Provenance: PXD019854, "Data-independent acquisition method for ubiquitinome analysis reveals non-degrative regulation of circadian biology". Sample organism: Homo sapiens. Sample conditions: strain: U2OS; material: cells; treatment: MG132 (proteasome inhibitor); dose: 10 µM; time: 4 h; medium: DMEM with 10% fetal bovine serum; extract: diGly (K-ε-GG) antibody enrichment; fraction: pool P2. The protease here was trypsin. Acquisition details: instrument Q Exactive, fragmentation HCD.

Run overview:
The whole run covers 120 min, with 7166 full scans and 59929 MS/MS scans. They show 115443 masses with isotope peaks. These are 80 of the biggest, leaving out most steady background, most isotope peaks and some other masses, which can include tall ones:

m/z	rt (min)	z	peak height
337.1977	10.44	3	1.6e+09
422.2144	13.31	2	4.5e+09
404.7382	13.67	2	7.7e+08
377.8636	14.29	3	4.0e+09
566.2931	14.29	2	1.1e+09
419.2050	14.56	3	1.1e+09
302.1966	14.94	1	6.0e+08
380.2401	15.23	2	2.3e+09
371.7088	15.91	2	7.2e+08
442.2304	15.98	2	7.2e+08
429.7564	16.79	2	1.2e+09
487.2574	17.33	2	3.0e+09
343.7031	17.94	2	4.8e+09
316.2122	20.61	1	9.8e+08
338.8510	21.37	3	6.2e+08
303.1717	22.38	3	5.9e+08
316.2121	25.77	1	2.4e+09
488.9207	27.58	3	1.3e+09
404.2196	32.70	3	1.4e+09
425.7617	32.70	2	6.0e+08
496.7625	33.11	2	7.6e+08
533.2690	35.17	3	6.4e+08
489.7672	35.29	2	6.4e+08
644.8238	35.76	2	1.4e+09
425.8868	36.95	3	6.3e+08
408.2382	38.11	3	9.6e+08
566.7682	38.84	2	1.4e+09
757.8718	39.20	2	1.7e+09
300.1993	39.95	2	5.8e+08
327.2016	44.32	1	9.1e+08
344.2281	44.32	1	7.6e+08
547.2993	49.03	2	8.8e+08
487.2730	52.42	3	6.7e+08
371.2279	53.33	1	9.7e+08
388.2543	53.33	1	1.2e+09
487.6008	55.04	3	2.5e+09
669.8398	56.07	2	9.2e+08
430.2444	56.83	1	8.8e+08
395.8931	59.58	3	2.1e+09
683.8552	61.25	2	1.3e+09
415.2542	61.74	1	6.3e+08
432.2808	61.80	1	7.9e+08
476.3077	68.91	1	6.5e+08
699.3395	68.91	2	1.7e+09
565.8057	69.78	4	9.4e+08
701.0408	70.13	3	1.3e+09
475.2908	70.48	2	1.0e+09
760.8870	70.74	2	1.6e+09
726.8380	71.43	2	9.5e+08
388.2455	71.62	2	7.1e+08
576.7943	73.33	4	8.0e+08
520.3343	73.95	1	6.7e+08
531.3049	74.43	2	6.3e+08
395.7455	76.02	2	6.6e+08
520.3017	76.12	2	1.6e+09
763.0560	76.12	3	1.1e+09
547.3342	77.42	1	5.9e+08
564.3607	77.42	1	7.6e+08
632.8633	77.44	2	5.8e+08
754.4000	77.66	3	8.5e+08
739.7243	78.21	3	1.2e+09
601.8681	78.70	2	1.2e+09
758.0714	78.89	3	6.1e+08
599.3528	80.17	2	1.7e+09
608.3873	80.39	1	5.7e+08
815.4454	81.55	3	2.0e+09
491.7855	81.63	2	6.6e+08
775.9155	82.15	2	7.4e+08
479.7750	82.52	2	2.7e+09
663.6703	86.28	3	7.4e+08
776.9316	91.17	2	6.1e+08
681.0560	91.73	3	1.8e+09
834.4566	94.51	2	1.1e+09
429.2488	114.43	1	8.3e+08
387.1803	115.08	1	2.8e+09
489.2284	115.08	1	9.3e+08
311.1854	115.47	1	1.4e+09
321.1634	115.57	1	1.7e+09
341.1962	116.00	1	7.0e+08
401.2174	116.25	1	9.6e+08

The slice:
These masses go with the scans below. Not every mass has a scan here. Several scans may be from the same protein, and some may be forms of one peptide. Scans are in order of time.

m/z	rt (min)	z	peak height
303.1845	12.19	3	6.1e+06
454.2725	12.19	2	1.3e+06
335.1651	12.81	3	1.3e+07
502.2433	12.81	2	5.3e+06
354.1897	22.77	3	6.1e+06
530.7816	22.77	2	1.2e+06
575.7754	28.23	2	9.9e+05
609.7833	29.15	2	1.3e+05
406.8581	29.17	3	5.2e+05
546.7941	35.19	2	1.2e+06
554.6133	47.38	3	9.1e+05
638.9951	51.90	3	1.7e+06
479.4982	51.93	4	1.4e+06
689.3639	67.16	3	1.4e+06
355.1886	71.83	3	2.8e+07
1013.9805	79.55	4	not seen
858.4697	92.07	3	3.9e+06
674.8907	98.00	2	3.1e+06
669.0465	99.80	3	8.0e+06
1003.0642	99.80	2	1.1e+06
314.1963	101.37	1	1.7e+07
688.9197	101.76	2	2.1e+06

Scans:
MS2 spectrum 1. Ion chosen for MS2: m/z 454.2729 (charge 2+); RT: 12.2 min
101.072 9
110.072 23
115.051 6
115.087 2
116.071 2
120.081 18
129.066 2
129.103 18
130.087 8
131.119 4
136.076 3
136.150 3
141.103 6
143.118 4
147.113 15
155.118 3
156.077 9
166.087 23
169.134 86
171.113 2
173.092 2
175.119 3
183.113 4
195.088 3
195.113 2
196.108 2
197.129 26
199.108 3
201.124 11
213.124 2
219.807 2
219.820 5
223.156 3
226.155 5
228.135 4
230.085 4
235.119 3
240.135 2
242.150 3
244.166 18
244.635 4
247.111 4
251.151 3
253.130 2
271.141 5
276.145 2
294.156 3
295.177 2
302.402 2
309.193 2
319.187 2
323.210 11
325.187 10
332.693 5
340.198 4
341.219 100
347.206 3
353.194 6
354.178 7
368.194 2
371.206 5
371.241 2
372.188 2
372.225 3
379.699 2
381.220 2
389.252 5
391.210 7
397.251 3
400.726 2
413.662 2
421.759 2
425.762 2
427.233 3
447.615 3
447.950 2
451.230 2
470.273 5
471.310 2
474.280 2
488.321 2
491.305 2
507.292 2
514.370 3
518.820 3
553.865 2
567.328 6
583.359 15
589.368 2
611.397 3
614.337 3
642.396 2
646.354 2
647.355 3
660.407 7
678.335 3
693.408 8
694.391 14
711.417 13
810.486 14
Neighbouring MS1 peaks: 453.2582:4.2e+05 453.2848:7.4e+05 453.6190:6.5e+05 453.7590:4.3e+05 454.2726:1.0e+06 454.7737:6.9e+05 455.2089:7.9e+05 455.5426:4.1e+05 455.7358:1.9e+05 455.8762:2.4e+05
Peptide candidates:
#1 PVQK[GG]PPK [99%]
What each peak is: 147.113 = y1, 244.166 = y2, 341.219 = y3, 583.359 = y4, 711.417 = y5, 810.486 = y6, 197.129 = b2, 325.187 = b3, 567.328 = b4, 332.693 = b5++, 381.220 = b6++, 129.103 = y1-H2O, 130.087 = y1-NH3, 226.155 = y2-H2O, 323.210 = y3-H2O, 694.391 = y5-NH3, 647.355 = b5-NH3, 169.134 = a2, 195.113 = internal-PP, 228.135 = internal-VQ, 340.198 = internal-K[GG]P, 371.206 = internal-QK[GG], 470.273 = internal-VQK[GG], 101.072 = imm(Q)

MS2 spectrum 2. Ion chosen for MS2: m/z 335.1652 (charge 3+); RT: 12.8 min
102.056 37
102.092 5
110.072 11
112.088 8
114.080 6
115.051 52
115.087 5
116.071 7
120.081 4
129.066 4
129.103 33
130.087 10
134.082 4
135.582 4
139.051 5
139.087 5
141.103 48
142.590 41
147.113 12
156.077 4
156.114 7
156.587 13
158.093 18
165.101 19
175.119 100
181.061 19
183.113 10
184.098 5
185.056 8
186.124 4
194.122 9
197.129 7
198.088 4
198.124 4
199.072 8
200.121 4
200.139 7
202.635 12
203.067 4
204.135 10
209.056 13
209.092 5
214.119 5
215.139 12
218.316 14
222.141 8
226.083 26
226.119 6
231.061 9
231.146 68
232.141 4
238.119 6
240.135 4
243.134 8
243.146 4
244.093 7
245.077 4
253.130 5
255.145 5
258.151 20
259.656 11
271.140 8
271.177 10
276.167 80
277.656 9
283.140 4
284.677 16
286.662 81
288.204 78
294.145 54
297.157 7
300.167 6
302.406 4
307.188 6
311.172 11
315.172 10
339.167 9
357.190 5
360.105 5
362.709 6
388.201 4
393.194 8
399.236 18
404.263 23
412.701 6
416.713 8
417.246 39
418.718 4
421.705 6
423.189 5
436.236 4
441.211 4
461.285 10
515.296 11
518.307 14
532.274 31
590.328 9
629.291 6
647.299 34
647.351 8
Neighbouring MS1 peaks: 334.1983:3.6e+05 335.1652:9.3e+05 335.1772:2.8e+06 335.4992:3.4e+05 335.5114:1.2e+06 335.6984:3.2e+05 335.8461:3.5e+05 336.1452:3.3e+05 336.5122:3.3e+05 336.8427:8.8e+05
Peptide candidates:
#1 NK[GG]DDELR [90%]
What each peak is: 175.119 = y1, 288.204 = y2, 417.246 = y3, 532.274 = y4, 647.299 = y5, 357.190 = b2, 158.093 = y1-NH3, 271.177 = y2-NH3, 399.236 = y3-H2O, 200.121 = y3-H2O++, 629.291 = y5-H2O, 360.105 = internal-DDE, 102.056 = imm(E), 112.088 = imm(R-NH3)

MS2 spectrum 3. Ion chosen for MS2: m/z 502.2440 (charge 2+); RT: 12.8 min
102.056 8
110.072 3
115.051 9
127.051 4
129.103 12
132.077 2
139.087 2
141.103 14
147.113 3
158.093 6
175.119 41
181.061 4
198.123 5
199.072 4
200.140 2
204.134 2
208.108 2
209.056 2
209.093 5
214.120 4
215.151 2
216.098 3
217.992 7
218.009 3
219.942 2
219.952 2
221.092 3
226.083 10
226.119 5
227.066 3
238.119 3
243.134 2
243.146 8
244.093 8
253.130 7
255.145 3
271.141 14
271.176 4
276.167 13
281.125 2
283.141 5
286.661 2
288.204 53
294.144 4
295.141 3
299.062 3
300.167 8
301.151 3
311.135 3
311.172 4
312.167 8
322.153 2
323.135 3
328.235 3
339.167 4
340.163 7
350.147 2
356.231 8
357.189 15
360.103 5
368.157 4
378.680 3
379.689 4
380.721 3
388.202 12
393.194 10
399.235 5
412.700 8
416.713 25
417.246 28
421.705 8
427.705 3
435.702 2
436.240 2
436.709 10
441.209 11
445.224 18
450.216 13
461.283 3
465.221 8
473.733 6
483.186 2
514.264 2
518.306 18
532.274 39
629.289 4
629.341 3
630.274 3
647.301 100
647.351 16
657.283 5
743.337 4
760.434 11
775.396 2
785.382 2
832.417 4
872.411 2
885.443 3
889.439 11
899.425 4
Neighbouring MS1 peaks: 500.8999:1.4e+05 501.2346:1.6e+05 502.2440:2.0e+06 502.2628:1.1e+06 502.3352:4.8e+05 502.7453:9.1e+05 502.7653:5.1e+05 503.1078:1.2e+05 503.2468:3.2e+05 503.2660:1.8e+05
The same neutral mass as scan 2, at another charge and at about the same time. Shared peaks include that scan's b2, y1, y2, y3, y4 and y5.
Peptide candidates:
#1 NK[GG]DDELR [98%]
What each peak is: 175.119 = y1, 288.204 = y2, 417.246 = y3, 532.274 = y4, 647.301 = y5, 889.439 = y6, 445.224 = y6++, 357.189 = b2, 158.093 = y1-NH3, 271.176 = y2-NH3, 399.235 = y3-H2O, 514.264 = y4-H2O, 629.289 = y5-H2O, 630.274 = y5-NH3, 872.411 = y6-NH3, 436.709 = y6-NH3++, 340.163 = b2-NH3, 243.134 = internal-EL, 360.103 = internal-DDE, 102.056 = imm(E)

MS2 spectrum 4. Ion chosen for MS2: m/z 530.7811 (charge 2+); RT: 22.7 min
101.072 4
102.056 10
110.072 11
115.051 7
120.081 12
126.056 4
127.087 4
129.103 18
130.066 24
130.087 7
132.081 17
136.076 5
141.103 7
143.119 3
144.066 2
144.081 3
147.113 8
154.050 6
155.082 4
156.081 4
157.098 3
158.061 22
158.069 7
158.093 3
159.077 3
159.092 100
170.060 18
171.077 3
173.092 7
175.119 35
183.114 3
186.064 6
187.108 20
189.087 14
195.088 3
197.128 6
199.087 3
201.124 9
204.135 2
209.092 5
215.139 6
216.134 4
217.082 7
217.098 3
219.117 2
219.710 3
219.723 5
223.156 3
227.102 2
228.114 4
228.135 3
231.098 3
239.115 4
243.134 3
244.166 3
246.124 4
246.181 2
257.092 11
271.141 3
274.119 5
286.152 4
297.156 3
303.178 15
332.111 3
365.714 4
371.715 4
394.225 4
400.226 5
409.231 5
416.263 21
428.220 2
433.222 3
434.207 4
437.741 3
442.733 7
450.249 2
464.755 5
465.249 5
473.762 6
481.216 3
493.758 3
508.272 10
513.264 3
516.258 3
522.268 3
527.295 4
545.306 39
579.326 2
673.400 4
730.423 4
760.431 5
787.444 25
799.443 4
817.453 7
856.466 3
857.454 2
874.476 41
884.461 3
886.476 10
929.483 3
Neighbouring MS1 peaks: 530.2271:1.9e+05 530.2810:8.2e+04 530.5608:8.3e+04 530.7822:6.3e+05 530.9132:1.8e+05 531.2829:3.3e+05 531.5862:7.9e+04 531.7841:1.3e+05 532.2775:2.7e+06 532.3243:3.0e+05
Peptide candidates:
#1 WSK[GG]ELQR [99%]
What each peak is: 175.119 = y1, 303.178 = y2, 416.263 = y3, 545.306 = y4, 787.444 = y5, 394.225 = y5++, 874.476 = y6, 437.741 = y6++, 274.119 = b2, 516.258 = b3, 158.093 = y1-NH3, 286.152 = y2-NH3, 527.295 = y4-H2O, 856.466 = y6-H2O, 857.454 = y6-NH3, 246.124 = a2, 522.268 = p-NH3++, 101.072 = imm(Q), 102.056 = imm(E), 159.092 = imm(W)

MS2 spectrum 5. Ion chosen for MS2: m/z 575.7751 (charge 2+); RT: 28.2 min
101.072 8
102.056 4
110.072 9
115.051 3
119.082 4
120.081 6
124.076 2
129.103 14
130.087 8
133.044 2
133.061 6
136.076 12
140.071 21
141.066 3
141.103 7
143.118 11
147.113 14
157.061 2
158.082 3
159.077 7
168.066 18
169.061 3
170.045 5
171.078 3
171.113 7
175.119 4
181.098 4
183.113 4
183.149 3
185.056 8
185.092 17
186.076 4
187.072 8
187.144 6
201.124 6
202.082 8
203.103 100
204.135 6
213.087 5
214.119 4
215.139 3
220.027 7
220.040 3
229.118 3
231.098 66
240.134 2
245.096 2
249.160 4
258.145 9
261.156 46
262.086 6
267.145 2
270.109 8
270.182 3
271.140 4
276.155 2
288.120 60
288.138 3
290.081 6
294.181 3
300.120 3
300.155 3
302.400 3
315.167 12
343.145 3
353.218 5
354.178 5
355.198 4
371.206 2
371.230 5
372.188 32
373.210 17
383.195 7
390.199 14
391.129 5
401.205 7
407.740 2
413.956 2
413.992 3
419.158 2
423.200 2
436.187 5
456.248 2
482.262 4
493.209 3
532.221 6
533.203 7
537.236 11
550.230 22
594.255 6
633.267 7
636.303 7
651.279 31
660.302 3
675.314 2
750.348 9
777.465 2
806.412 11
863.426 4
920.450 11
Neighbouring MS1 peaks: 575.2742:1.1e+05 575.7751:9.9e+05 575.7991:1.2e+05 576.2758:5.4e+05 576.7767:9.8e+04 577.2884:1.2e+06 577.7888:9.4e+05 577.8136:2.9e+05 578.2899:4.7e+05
Peptide candidates: no confident match

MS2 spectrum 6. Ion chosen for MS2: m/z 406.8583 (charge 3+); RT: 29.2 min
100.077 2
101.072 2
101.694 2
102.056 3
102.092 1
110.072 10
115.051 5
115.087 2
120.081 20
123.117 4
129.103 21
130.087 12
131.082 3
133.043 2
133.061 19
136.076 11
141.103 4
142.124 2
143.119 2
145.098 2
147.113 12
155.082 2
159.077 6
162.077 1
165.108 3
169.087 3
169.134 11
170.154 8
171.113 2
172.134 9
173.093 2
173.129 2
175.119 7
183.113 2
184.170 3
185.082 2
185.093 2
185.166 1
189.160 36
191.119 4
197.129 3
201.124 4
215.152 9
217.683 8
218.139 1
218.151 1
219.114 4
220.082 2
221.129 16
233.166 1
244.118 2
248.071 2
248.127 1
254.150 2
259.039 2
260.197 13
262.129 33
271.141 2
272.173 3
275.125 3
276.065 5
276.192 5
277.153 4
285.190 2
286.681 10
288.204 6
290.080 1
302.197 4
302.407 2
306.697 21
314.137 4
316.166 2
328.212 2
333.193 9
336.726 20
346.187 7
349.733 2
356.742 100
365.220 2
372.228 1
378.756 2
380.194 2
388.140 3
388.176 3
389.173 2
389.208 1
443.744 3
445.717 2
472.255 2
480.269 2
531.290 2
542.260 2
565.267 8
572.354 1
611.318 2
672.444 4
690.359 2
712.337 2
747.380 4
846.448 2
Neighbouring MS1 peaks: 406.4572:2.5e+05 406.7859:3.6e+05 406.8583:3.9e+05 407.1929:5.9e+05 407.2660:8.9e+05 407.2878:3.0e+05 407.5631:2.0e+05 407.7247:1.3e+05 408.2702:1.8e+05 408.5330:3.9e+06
Peptide candidates:
#1 DC[Carbamidomethyl]PVGK[GG]DWK [90%]
What each peak is: 147.113 = y1, 333.193 = y2, 690.359 = y4, 747.380 = y5, 846.448 = y6, 472.255 = y7++, 276.065 = b2, 129.103 = y1-H2O, 130.087 = y1-NH3, 316.166 = y2-NH3, 248.071 = a2, 133.043 = imm(C(cam))

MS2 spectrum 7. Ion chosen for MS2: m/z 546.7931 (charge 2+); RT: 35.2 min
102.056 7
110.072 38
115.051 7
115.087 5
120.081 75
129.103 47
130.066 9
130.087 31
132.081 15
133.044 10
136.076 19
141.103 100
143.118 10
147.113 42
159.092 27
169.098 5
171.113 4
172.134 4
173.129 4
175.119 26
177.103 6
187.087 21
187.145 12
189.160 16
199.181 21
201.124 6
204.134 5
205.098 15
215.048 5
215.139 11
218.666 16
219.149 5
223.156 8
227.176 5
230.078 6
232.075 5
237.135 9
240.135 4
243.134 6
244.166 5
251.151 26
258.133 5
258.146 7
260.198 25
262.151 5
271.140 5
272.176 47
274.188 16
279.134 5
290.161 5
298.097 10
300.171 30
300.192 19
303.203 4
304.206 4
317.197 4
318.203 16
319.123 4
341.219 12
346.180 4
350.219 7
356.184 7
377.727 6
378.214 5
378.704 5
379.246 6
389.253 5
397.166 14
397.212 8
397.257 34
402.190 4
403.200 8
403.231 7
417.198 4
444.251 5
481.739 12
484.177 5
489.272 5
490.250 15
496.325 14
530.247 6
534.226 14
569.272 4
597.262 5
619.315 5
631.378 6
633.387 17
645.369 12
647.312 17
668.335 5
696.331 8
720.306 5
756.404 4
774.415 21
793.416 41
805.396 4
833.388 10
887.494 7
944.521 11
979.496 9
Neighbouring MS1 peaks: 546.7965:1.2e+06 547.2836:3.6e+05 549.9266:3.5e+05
Peptide candidates:
#1 LWC[Carbamidomethyl]HVHLK [99%]
What each peak is: 147.113 = y1, 260.198 = y2, 397.257 = y3, 496.325 = y4, 633.387 = y5, 317.197 = y5++, 793.416 = y6, 397.212 = y6++, 979.496 = y7, 490.250 = y7++, 300.171 = b2, 597.262 = b4, 696.331 = b5, 833.388 = b6, 417.198 = b6++, 129.103 = y1-H2O, 130.087 = y1-NH3, 379.246 = y3-H2O, 481.739 = y7-NH3++, 272.176 = a2, 668.335 = a5, 805.396 = a6, 350.219 = internal-VHL, 397.166 = internal-C[Carbamidomethyl]HV, 484.177 = internal-WC[Carbamidomethyl]H, 534.226 = internal-C[Carbamidomethyl]HVH, 110.072 = imm(H), 133.044 = imm(C(cam)), 159.092 = imm(W)

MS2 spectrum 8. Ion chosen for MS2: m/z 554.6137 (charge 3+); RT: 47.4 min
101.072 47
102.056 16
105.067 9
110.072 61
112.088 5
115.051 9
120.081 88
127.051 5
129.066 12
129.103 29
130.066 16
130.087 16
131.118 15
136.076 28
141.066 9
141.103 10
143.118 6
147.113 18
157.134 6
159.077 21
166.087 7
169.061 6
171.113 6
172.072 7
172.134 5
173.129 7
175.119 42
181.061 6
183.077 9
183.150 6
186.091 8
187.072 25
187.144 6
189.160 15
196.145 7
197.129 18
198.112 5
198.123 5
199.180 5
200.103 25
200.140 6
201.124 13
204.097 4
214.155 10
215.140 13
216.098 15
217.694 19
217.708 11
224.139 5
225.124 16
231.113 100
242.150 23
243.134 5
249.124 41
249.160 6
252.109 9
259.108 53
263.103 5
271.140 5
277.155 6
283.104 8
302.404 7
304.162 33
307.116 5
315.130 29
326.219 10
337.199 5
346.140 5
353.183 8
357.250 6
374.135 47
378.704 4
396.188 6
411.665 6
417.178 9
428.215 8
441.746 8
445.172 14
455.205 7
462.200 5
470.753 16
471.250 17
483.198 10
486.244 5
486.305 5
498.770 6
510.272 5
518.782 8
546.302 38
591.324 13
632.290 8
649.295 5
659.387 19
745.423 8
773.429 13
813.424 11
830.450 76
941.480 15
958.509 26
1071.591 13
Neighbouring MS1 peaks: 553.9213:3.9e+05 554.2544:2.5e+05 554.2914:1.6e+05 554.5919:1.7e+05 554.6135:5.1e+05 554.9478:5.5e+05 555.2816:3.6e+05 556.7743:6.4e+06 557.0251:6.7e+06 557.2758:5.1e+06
Peptide candidates:
#1 EFDAQLQGNLK[GG]ER [99%]
What each peak is: 175.119 = y1, 304.162 = y2, 546.302 = y3, 659.387 = y4, 773.429 = y5, 830.450 = y6, 958.509 = y7, 1071.591 = y8, 378.704 = y5-NH3++, 813.424 = y6-NH3, 941.480 = y7-NH3, 470.753 = y7-H2O++, 471.250 = y7-NH3++, 591.324 = y9-H2O++, 259.108 = b2-H2O, 374.135 = b3-H2O, 445.172 = b4-H2O, 102.056 = a1, 249.124 = a2, 315.130 = internal-DAQ, 428.215 = internal-DAQL, 462.200 = internal-FDAQ, 101.072 = imm(Q), 112.088 = imm(R-NH3), 120.081 = imm(F)

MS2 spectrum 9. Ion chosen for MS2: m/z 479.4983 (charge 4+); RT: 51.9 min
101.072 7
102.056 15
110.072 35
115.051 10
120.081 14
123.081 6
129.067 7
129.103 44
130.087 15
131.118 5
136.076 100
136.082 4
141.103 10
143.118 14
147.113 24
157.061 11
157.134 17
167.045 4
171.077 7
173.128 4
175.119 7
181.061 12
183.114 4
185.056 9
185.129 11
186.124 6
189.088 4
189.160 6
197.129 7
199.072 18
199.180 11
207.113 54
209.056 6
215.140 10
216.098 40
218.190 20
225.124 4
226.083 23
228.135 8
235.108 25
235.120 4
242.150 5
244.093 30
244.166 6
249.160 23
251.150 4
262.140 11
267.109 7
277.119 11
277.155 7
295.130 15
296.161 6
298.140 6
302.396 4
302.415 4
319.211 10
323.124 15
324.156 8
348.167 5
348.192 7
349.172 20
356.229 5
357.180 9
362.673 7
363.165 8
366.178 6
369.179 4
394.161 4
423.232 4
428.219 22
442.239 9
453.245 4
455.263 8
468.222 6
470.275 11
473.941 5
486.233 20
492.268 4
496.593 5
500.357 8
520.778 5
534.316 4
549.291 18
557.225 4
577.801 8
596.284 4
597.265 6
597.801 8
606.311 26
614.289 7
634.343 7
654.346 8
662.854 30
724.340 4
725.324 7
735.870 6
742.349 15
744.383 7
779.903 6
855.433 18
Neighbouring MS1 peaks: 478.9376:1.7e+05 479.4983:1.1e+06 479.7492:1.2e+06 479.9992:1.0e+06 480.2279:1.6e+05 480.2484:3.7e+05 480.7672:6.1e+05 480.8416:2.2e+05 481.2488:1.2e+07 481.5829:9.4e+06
Peptide candidates:
#1 NEIAYLNK[GG]LQQHSDK [99%]
What each peak is: 147.113 = y1, 262.140 = y2, 349.172 = y3, 486.233 = y4, 614.289 = y5, 742.349 = y6, 855.433 = y7, 549.291 = y8++, 606.311 = y9++, 662.854 = y10++, 442.239 = y10+++, 744.383 = y11++, 496.593 = y11+++, 779.903 = y12++, 244.093 = b2, 357.180 = b3, 428.219 = b4, 129.103 = y1-H2O, 130.087 = y1-NH3, 468.222 = y4-H2O, 235.108 = y4-NH3++, 596.284 = y5-H2O, 597.265 = y5-NH3, 724.340 = y6-H2O, 725.324 = y6-NH3, 362.673 = y6-H2O++, 363.165 = y6-NH3++, 597.801 = y9-NH3++, 654.346 = y10-NH3++, 735.870 = y11-NH3++, 226.083 = b2-H2O, 216.098 = a2, 157.134 = internal-IA-CO, 185.129 = internal-IA, 228.135 = internal-LN, 242.150 = internal-LQ, 249.160 = internal-YL-CO, 277.155 = internal-YL, 348.192 = internal-IAY, 356.229 = internal-K[GG]L, 470.275 = internal-LNK[GG], 101.072 = imm(Q), 102.056 = imm(E), 110.072 = imm(H), 136.076 = imm(Y)

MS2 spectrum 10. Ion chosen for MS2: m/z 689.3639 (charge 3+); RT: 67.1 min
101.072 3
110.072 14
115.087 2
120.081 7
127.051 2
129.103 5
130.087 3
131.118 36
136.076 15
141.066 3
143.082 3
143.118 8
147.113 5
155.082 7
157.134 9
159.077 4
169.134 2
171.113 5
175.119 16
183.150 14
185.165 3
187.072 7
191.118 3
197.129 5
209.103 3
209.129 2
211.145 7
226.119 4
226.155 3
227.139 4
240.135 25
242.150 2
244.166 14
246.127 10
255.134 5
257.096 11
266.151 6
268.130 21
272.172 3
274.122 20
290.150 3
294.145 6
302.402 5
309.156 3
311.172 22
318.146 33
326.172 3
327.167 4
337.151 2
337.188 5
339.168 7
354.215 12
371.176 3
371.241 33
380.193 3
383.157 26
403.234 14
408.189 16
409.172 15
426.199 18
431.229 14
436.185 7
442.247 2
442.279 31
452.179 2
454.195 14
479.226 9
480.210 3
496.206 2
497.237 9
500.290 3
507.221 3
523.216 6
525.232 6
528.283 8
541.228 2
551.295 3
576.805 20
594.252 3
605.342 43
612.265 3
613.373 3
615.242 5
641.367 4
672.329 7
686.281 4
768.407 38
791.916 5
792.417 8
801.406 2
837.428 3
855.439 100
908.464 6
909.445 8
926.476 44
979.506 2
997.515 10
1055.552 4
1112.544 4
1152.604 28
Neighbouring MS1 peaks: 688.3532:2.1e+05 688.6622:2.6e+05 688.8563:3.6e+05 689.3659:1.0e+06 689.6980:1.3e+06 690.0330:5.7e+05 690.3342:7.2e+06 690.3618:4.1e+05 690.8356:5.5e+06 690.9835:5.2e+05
Peptide candidates:
#1 LC[Carbamidomethyl]PLPGYLPPTK[GG]NGAEPK [90%]
What each peak is: 147.113 = y1, 244.166 = y2, 1055.552 = y9, 528.283 = y9++, 1152.604 = y10, 576.805 = y10++, 791.916 = y14++, 274.122 = b2, 371.176 = b3, 801.406 = b7, 129.103 = y1-H2O, 130.087 = y1-NH3, 226.155 = y2-H2O, 227.139 = y2-NH3, 246.127 = a2, 136.076 = imm(Y), 792.417 = y14++ isotope

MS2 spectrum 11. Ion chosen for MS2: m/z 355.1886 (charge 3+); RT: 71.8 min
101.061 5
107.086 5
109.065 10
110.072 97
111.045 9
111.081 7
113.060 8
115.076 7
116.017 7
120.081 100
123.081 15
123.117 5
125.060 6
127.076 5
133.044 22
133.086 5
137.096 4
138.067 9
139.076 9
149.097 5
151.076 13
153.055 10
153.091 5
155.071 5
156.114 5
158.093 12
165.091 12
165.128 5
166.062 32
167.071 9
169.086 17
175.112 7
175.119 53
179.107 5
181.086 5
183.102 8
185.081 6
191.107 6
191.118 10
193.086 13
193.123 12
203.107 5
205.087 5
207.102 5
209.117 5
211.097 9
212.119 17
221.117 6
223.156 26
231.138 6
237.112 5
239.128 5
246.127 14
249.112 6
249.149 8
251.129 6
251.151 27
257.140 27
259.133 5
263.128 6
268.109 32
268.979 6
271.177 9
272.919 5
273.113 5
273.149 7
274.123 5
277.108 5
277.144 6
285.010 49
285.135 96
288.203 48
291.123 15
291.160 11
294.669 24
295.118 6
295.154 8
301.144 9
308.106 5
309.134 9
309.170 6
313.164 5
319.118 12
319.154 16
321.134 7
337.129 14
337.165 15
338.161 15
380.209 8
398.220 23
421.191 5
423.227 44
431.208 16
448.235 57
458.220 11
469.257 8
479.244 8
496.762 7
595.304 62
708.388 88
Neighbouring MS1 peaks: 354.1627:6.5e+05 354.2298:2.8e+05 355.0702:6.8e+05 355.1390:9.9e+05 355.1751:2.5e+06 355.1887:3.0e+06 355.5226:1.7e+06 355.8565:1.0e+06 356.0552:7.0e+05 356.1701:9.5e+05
Peptide candidates:
#1 AFHLFC[Carbamidomethyl]LR [99%]
What each peak is: 175.119 = y1, 288.203 = y2, 448.235 = y3, 595.304 = y4, 708.388 = y5, 423.227 = y6++, 496.762 = y7++, 469.257 = b4, 158.093 = y1-NH3, 271.177 = y2-NH3, 431.208 = y3-NH3, 338.161 = b3-H2O, 191.118 = a2, 398.220 = internal-FHL, 421.191 = internal-LFC[Carbamidomethyl], 110.072 = imm(H), 120.081 = imm(F), 133.044 = imm(C(cam))

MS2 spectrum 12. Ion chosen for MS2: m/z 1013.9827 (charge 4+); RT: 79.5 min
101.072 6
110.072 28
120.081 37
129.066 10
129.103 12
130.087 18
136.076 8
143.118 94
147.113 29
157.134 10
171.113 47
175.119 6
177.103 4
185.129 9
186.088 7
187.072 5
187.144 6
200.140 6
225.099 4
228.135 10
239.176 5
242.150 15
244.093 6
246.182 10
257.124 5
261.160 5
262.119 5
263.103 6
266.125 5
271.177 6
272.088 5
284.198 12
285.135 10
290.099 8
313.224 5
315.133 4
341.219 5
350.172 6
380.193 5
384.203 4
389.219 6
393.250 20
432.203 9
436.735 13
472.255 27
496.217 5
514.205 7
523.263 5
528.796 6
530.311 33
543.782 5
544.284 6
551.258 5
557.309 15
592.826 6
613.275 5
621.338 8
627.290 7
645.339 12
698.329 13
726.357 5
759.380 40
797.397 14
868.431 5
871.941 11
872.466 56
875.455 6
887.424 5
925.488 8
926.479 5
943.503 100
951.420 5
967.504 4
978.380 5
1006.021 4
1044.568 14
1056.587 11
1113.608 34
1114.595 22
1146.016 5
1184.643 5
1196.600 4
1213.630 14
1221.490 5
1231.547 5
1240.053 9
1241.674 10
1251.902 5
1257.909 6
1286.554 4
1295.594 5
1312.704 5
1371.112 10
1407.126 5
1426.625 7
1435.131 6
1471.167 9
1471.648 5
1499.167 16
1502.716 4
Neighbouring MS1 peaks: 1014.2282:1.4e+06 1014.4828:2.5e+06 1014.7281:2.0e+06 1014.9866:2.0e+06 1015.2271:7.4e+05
Peptide candidates: unassigned

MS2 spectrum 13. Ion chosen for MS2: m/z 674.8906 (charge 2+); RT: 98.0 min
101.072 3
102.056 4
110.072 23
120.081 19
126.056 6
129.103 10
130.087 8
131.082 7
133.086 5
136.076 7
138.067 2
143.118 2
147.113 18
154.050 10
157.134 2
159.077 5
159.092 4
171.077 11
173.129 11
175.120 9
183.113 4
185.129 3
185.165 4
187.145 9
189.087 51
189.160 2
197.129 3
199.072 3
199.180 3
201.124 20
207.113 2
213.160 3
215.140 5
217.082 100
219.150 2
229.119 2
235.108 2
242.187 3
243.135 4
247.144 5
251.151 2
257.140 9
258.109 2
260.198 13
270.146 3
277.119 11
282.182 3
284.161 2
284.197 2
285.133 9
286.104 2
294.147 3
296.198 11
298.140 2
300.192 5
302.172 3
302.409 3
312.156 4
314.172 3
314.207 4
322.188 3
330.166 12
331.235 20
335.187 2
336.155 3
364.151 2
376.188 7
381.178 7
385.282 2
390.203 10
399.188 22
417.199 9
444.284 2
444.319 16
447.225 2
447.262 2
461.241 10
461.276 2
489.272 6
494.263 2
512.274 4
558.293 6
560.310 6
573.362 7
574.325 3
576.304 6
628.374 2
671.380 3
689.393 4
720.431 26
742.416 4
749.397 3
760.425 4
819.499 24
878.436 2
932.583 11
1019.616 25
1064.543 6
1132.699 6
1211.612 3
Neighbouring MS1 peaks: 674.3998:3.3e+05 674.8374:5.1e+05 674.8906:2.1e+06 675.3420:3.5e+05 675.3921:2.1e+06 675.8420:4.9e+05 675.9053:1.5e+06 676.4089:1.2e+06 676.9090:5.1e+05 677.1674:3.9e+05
Peptide candidates:
#1 SEISLVFEIALK [99%]
What each peak is: 147.113 = y1, 260.198 = y2, 331.235 = y3, 444.319 = y4, 573.362 = y5, 720.431 = y6, 819.499 = y7, 932.583 = y8, 1019.616 = y9, 1132.699 = y10, 217.082 = b2, 330.166 = b3, 417.199 = b4, 129.103 = y1-H2O, 130.087 = y1-NH3, 242.187 = y2-H2O, 314.207 = y3-NH3, 199.072 = b2-H2O, 312.156 = b3-H2O, 399.188 = b4-H2O, 512.274 = b5-H2O, 189.087 = a2, 302.172 = a3, 157.134 = internal-IA-CO, 173.129 = internal-IS-CO, 183.113 = internal-IS-H2O, 185.129 = internal-IA, 185.165 = internal-LV-CO, 201.124 = internal-IS, 213.160 = internal-LV, 215.140 = internal-EI-CO, 219.150 = internal-VF-CO, 243.135 = internal-EI, 247.144 = internal-VF, 277.119 = internal-FE, 282.182 = internal-SLV-H2O, 300.192 = internal-SLV, 314.172 = internal-EIA, 376.188 = internal-VFE, 390.203 = internal-FEI, 447.262 = internal-SLVF, 461.241 = internal-FEIA, 489.272 = internal-LVFE, 102.056 = imm(E), 120.081 = imm(F)

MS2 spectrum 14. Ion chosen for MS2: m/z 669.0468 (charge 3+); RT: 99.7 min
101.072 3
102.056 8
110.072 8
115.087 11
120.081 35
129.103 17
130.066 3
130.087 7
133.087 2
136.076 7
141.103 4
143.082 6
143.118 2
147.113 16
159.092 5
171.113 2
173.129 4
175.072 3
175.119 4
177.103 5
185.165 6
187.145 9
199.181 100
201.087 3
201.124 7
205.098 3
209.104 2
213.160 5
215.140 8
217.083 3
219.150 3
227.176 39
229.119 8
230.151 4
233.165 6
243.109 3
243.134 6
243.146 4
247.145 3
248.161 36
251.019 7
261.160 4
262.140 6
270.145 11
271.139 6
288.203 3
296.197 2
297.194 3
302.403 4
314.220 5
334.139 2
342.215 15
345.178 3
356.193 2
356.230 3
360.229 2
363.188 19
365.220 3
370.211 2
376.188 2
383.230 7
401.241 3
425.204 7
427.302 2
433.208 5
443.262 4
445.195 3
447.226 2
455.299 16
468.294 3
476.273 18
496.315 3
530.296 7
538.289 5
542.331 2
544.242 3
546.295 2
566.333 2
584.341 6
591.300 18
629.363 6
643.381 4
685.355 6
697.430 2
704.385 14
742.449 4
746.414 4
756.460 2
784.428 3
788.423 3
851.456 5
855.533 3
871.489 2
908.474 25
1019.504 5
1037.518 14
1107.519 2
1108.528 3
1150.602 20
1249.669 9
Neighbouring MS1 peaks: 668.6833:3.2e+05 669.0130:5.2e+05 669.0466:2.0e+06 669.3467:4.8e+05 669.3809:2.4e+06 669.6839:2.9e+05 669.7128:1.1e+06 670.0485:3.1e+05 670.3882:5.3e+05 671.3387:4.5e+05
Peptide candidates:
#1 ILSSIK[GG]VLEGFLDIDTK [99%]
What each peak is: 147.113 = y1, 248.161 = y2, 363.188 = y3, 476.273 = y4, 591.300 = y5, 704.385 = y6, 851.456 = y7, 908.474 = y8, 1037.518 = y9, 1150.602 = y10, 1249.669 = y11, 746.414 = y12++, 227.176 = b2, 401.241 = b4, 756.460 = b6, 855.533 = b7, 129.103 = y1-H2O, 130.087 = y1-NH3, 230.151 = y2-H2O, 345.178 = y3-H2O, 1019.504 = y9-H2O, 296.197 = b3-H2O, 383.230 = b4-H2O, 496.315 = b5-H2O, 199.181 = a2, 173.129 = internal-LS-CO, 175.072 = internal-SS, 177.103 = internal-GF-CO, 185.165 = internal-VL-CO, 201.124 = internal-LS, 205.098 = internal-GF, 213.160 = internal-VL, 215.140 = internal-LE-CO, 217.083 = internal-DT, 229.119 = internal-LD, 233.165 = internal-FL-CO, 243.134 = internal-LE, 261.160 = internal-FL, 314.220 = internal-K[GG]V-CO, 334.139 = internal-EGF, 342.215 = internal-K[GG]V, 356.230 = internal-IK[GG], 376.188 = internal-FLD, 433.208 = internal-GFLD, 443.262 = internal-SIK[GG], 445.195 = internal-DIDT, 447.226 = internal-LEGF, 455.299 = internal-IK[GG]V, 530.296 = internal-SSIK[GG], 542.331 = internal-SIK[GG]V, 584.341 = internal-K[GG]VLE, 102.056 = imm(E), 120.081 = imm(F)
Likely co-fragmented peptide: AAEQAHLWAELVFLYDK [z=3] - 143.082 = b2, 262.140 = y2, 425.204 = y3, 538.289 = y4, 685.355 = y5, 784.428 = y6, 1107.519 = b10

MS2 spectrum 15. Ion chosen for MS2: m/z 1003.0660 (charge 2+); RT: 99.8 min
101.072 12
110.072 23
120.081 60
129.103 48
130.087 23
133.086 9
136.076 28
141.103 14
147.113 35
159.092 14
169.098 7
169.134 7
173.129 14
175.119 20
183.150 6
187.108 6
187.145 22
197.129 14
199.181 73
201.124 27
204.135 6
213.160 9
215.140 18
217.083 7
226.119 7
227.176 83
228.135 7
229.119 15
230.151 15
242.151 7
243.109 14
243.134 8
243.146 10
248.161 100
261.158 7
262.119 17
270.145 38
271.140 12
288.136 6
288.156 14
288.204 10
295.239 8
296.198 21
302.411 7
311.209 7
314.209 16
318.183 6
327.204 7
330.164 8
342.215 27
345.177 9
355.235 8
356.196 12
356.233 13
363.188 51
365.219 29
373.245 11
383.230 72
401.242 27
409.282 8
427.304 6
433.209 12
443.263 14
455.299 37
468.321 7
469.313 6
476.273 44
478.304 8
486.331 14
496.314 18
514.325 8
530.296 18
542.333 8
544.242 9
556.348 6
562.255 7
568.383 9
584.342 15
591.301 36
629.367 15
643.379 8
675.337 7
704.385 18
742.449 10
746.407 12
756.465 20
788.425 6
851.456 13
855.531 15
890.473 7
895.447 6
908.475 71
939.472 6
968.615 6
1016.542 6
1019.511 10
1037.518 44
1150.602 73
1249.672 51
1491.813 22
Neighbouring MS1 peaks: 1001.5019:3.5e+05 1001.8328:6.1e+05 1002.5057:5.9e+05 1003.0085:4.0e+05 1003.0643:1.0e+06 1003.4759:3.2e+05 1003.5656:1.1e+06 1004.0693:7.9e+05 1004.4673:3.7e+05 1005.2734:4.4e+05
The same neutral mass as scan 14, at another charge and at about the same time. Recurring here: that scan's y5, y6, y7, y8, y9, y10, y11 and y12++.
Peptide candidates:
#1 ILSSIK[GG]VLEGFLDIDTK [99%]
What each peak is: 147.113 = y1, 248.161 = y2, 363.188 = y3, 476.273 = y4, 591.301 = y5, 704.385 = y6, 851.456 = y7, 908.475 = y8, 1037.518 = y9, 1150.602 = y10, 1249.672 = y11, 1491.813 = y12, 746.407 = y12++, 227.176 = b2, 314.209 = b3, 401.242 = b4, 514.325 = b5, 756.465 = b6, 855.531 = b7, 968.615 = b8, 129.103 = y1-H2O, 130.087 = y1-NH3, 230.151 = y2-H2O, 345.177 = y3-H2O, 890.473 = y8-H2O, 1019.511 = y9-H2O, 296.198 = b3-H2O, 383.230 = b4-H2O, 496.314 = b5-H2O, 199.181 = a2, 373.245 = a4, 486.331 = a5, 173.129 = internal-LS-CO, 201.124 = internal-LS, 213.160 = internal-VL, 215.140 = internal-LE-CO, 217.083 = internal-DT, 229.119 = internal-LD, 243.134 = internal-LE, 261.158 = internal-FL, 270.145 = internal-LSS-H2O, 288.156 = internal-LSS, 318.183 = internal-GFL, 330.164 = internal-IDT, 342.215 = internal-K[GG]V, 356.233 = internal-IK[GG], 433.209 = internal-GFLD, 443.263 = internal-SIK[GG], 455.299 = internal-IK[GG]V, 530.296 = internal-SSIK[GG], 542.333 = internal-SIK[GG]V, 568.383 = internal-IK[GG]VL, 584.342 = internal-K[GG]VLE, 120.081 = imm(F)

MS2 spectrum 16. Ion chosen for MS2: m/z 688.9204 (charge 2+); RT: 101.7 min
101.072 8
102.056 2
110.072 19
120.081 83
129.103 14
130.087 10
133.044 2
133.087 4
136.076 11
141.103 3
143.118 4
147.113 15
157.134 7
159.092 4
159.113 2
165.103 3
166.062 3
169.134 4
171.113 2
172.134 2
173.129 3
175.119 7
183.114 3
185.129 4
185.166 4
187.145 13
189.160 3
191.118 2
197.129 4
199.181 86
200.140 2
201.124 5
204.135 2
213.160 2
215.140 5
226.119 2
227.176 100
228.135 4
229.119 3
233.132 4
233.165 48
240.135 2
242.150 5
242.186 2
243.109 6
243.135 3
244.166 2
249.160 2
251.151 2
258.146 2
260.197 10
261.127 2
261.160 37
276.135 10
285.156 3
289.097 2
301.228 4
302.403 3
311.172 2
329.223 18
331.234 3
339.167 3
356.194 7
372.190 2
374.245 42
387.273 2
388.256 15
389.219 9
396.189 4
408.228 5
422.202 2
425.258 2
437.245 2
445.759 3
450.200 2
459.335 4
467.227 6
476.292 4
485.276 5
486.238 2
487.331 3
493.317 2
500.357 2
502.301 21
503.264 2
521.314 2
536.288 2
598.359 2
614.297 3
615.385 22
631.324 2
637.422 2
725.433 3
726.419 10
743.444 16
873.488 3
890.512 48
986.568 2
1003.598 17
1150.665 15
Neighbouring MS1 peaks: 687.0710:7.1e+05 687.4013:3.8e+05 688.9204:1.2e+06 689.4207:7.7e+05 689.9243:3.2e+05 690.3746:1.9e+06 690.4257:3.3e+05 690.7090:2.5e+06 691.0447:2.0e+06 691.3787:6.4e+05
Peptide candidates:
#1 LLFLFQLNGALK [99%]
What each peak is: 147.113 = y1, 260.197 = y2, 331.234 = y3, 388.256 = y4, 502.301 = y5, 615.385 = y6, 743.444 = y7, 890.512 = y8, 445.759 = y8++, 1003.598 = y9, 1150.665 = y10, 227.176 = b2, 374.245 = b3, 487.331 = b4, 129.103 = y1-H2O, 130.087 = y1-NH3, 242.186 = y2-H2O, 485.276 = y5-NH3, 598.359 = y6-NH3, 726.419 = y7-NH3, 873.488 = y8-NH3, 437.245 = y8-NH3++, 986.568 = y9-NH3, 199.181 = a2, 459.335 = a4, 157.134 = internal-AL-CO, 185.129 = internal-AL, 200.140 = internal-LN-CO, 228.135 = internal-LN, 233.165 = internal-LF-CO, 242.150 = internal-QL, 243.109 = internal-NGA, 261.160 = internal-LF, 276.135 = internal-FQ, 285.156 = internal-LNG, 356.194 = internal-QLN, 389.219 = internal-LFQ, 408.228 = internal-FLF, 503.264 = internal-FQLN, 521.314 = internal-LFLF, 536.288 = internal-FLFQ, 101.072 = imm(Q), 120.081 = imm(F)

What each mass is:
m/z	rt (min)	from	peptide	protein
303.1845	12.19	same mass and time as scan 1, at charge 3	PVQK[GG]PPK	STAU2
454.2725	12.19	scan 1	PVQK[GG]PPK	STAU2
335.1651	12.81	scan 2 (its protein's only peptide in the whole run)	NK[GG]DDELR	ALG11 (rests on one peptide)
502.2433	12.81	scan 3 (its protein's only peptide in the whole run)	NK[GG]DDELR	ALG11 (rests on one peptide)
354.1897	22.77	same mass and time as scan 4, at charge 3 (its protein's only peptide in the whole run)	WSK[GG]ELQR	PDP2 (rests on one peptide)
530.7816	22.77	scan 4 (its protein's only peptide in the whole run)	WSK[GG]ELQR	PDP2 (rests on one peptide)
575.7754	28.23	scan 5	unknown	-
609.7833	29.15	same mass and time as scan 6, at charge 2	DC[Carbamidomethyl]PVGK[GG]DWK	SMG8
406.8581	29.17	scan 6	DC[Carbamidomethyl]PVGK[GG]DWK	SMG8
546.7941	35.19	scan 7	LWC[Carbamidomethyl]HVHLK	BAZ1B
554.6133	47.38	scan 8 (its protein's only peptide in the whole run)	EFDAQLQGNLK[GG]ER	RAD51B (rests on one peptide)
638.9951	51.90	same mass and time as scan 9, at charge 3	NEIAYLNK[GG]LQQHSDK	TTK
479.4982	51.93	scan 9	NEIAYLNK[GG]LQQHSDK	TTK
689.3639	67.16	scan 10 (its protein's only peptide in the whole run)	LC[Carbamidomethyl]PLPGYLPPTK[GG]NGAEPK	PIAS3 (rests on one peptide)
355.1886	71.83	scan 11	AFHLFC[Carbamidomethyl]LR	BAZ1B
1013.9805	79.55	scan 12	unknown	-
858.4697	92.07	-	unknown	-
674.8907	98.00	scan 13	SEISLVFEIALK	STAU2
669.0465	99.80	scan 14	ILSSIK[GG]VLEGFLDIDTK	SMG8
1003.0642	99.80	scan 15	ILSSIK[GG]VLEGFLDIDTK	SMG8
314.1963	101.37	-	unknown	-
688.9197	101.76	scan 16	LLFLFQLNGALK	SMG8

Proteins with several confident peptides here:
- Scans 1 and 13: 2 peptides of Double-stranded RNA-binding protein Staufen homolog 2 (STAU2, Q9NUL3). These scans cover residues 78-84 and 207-218 of its 570 residues.
- Scans 6, 14, 15 and 16: 3 peptides of Nonsense-mediated mRNA decay factor SMG8 (SMG8, Q8ND04). These scans cover residues 247-255, 265-276 and 478-494 of its 991 residues.
- Scans 7 and 11: 2 peptides of Tyrosine-protein kinase BAZ1B (BAZ1B, Q9UIG0). These scans cover residues 336-343 and 1208-1215 of its 1483 residues.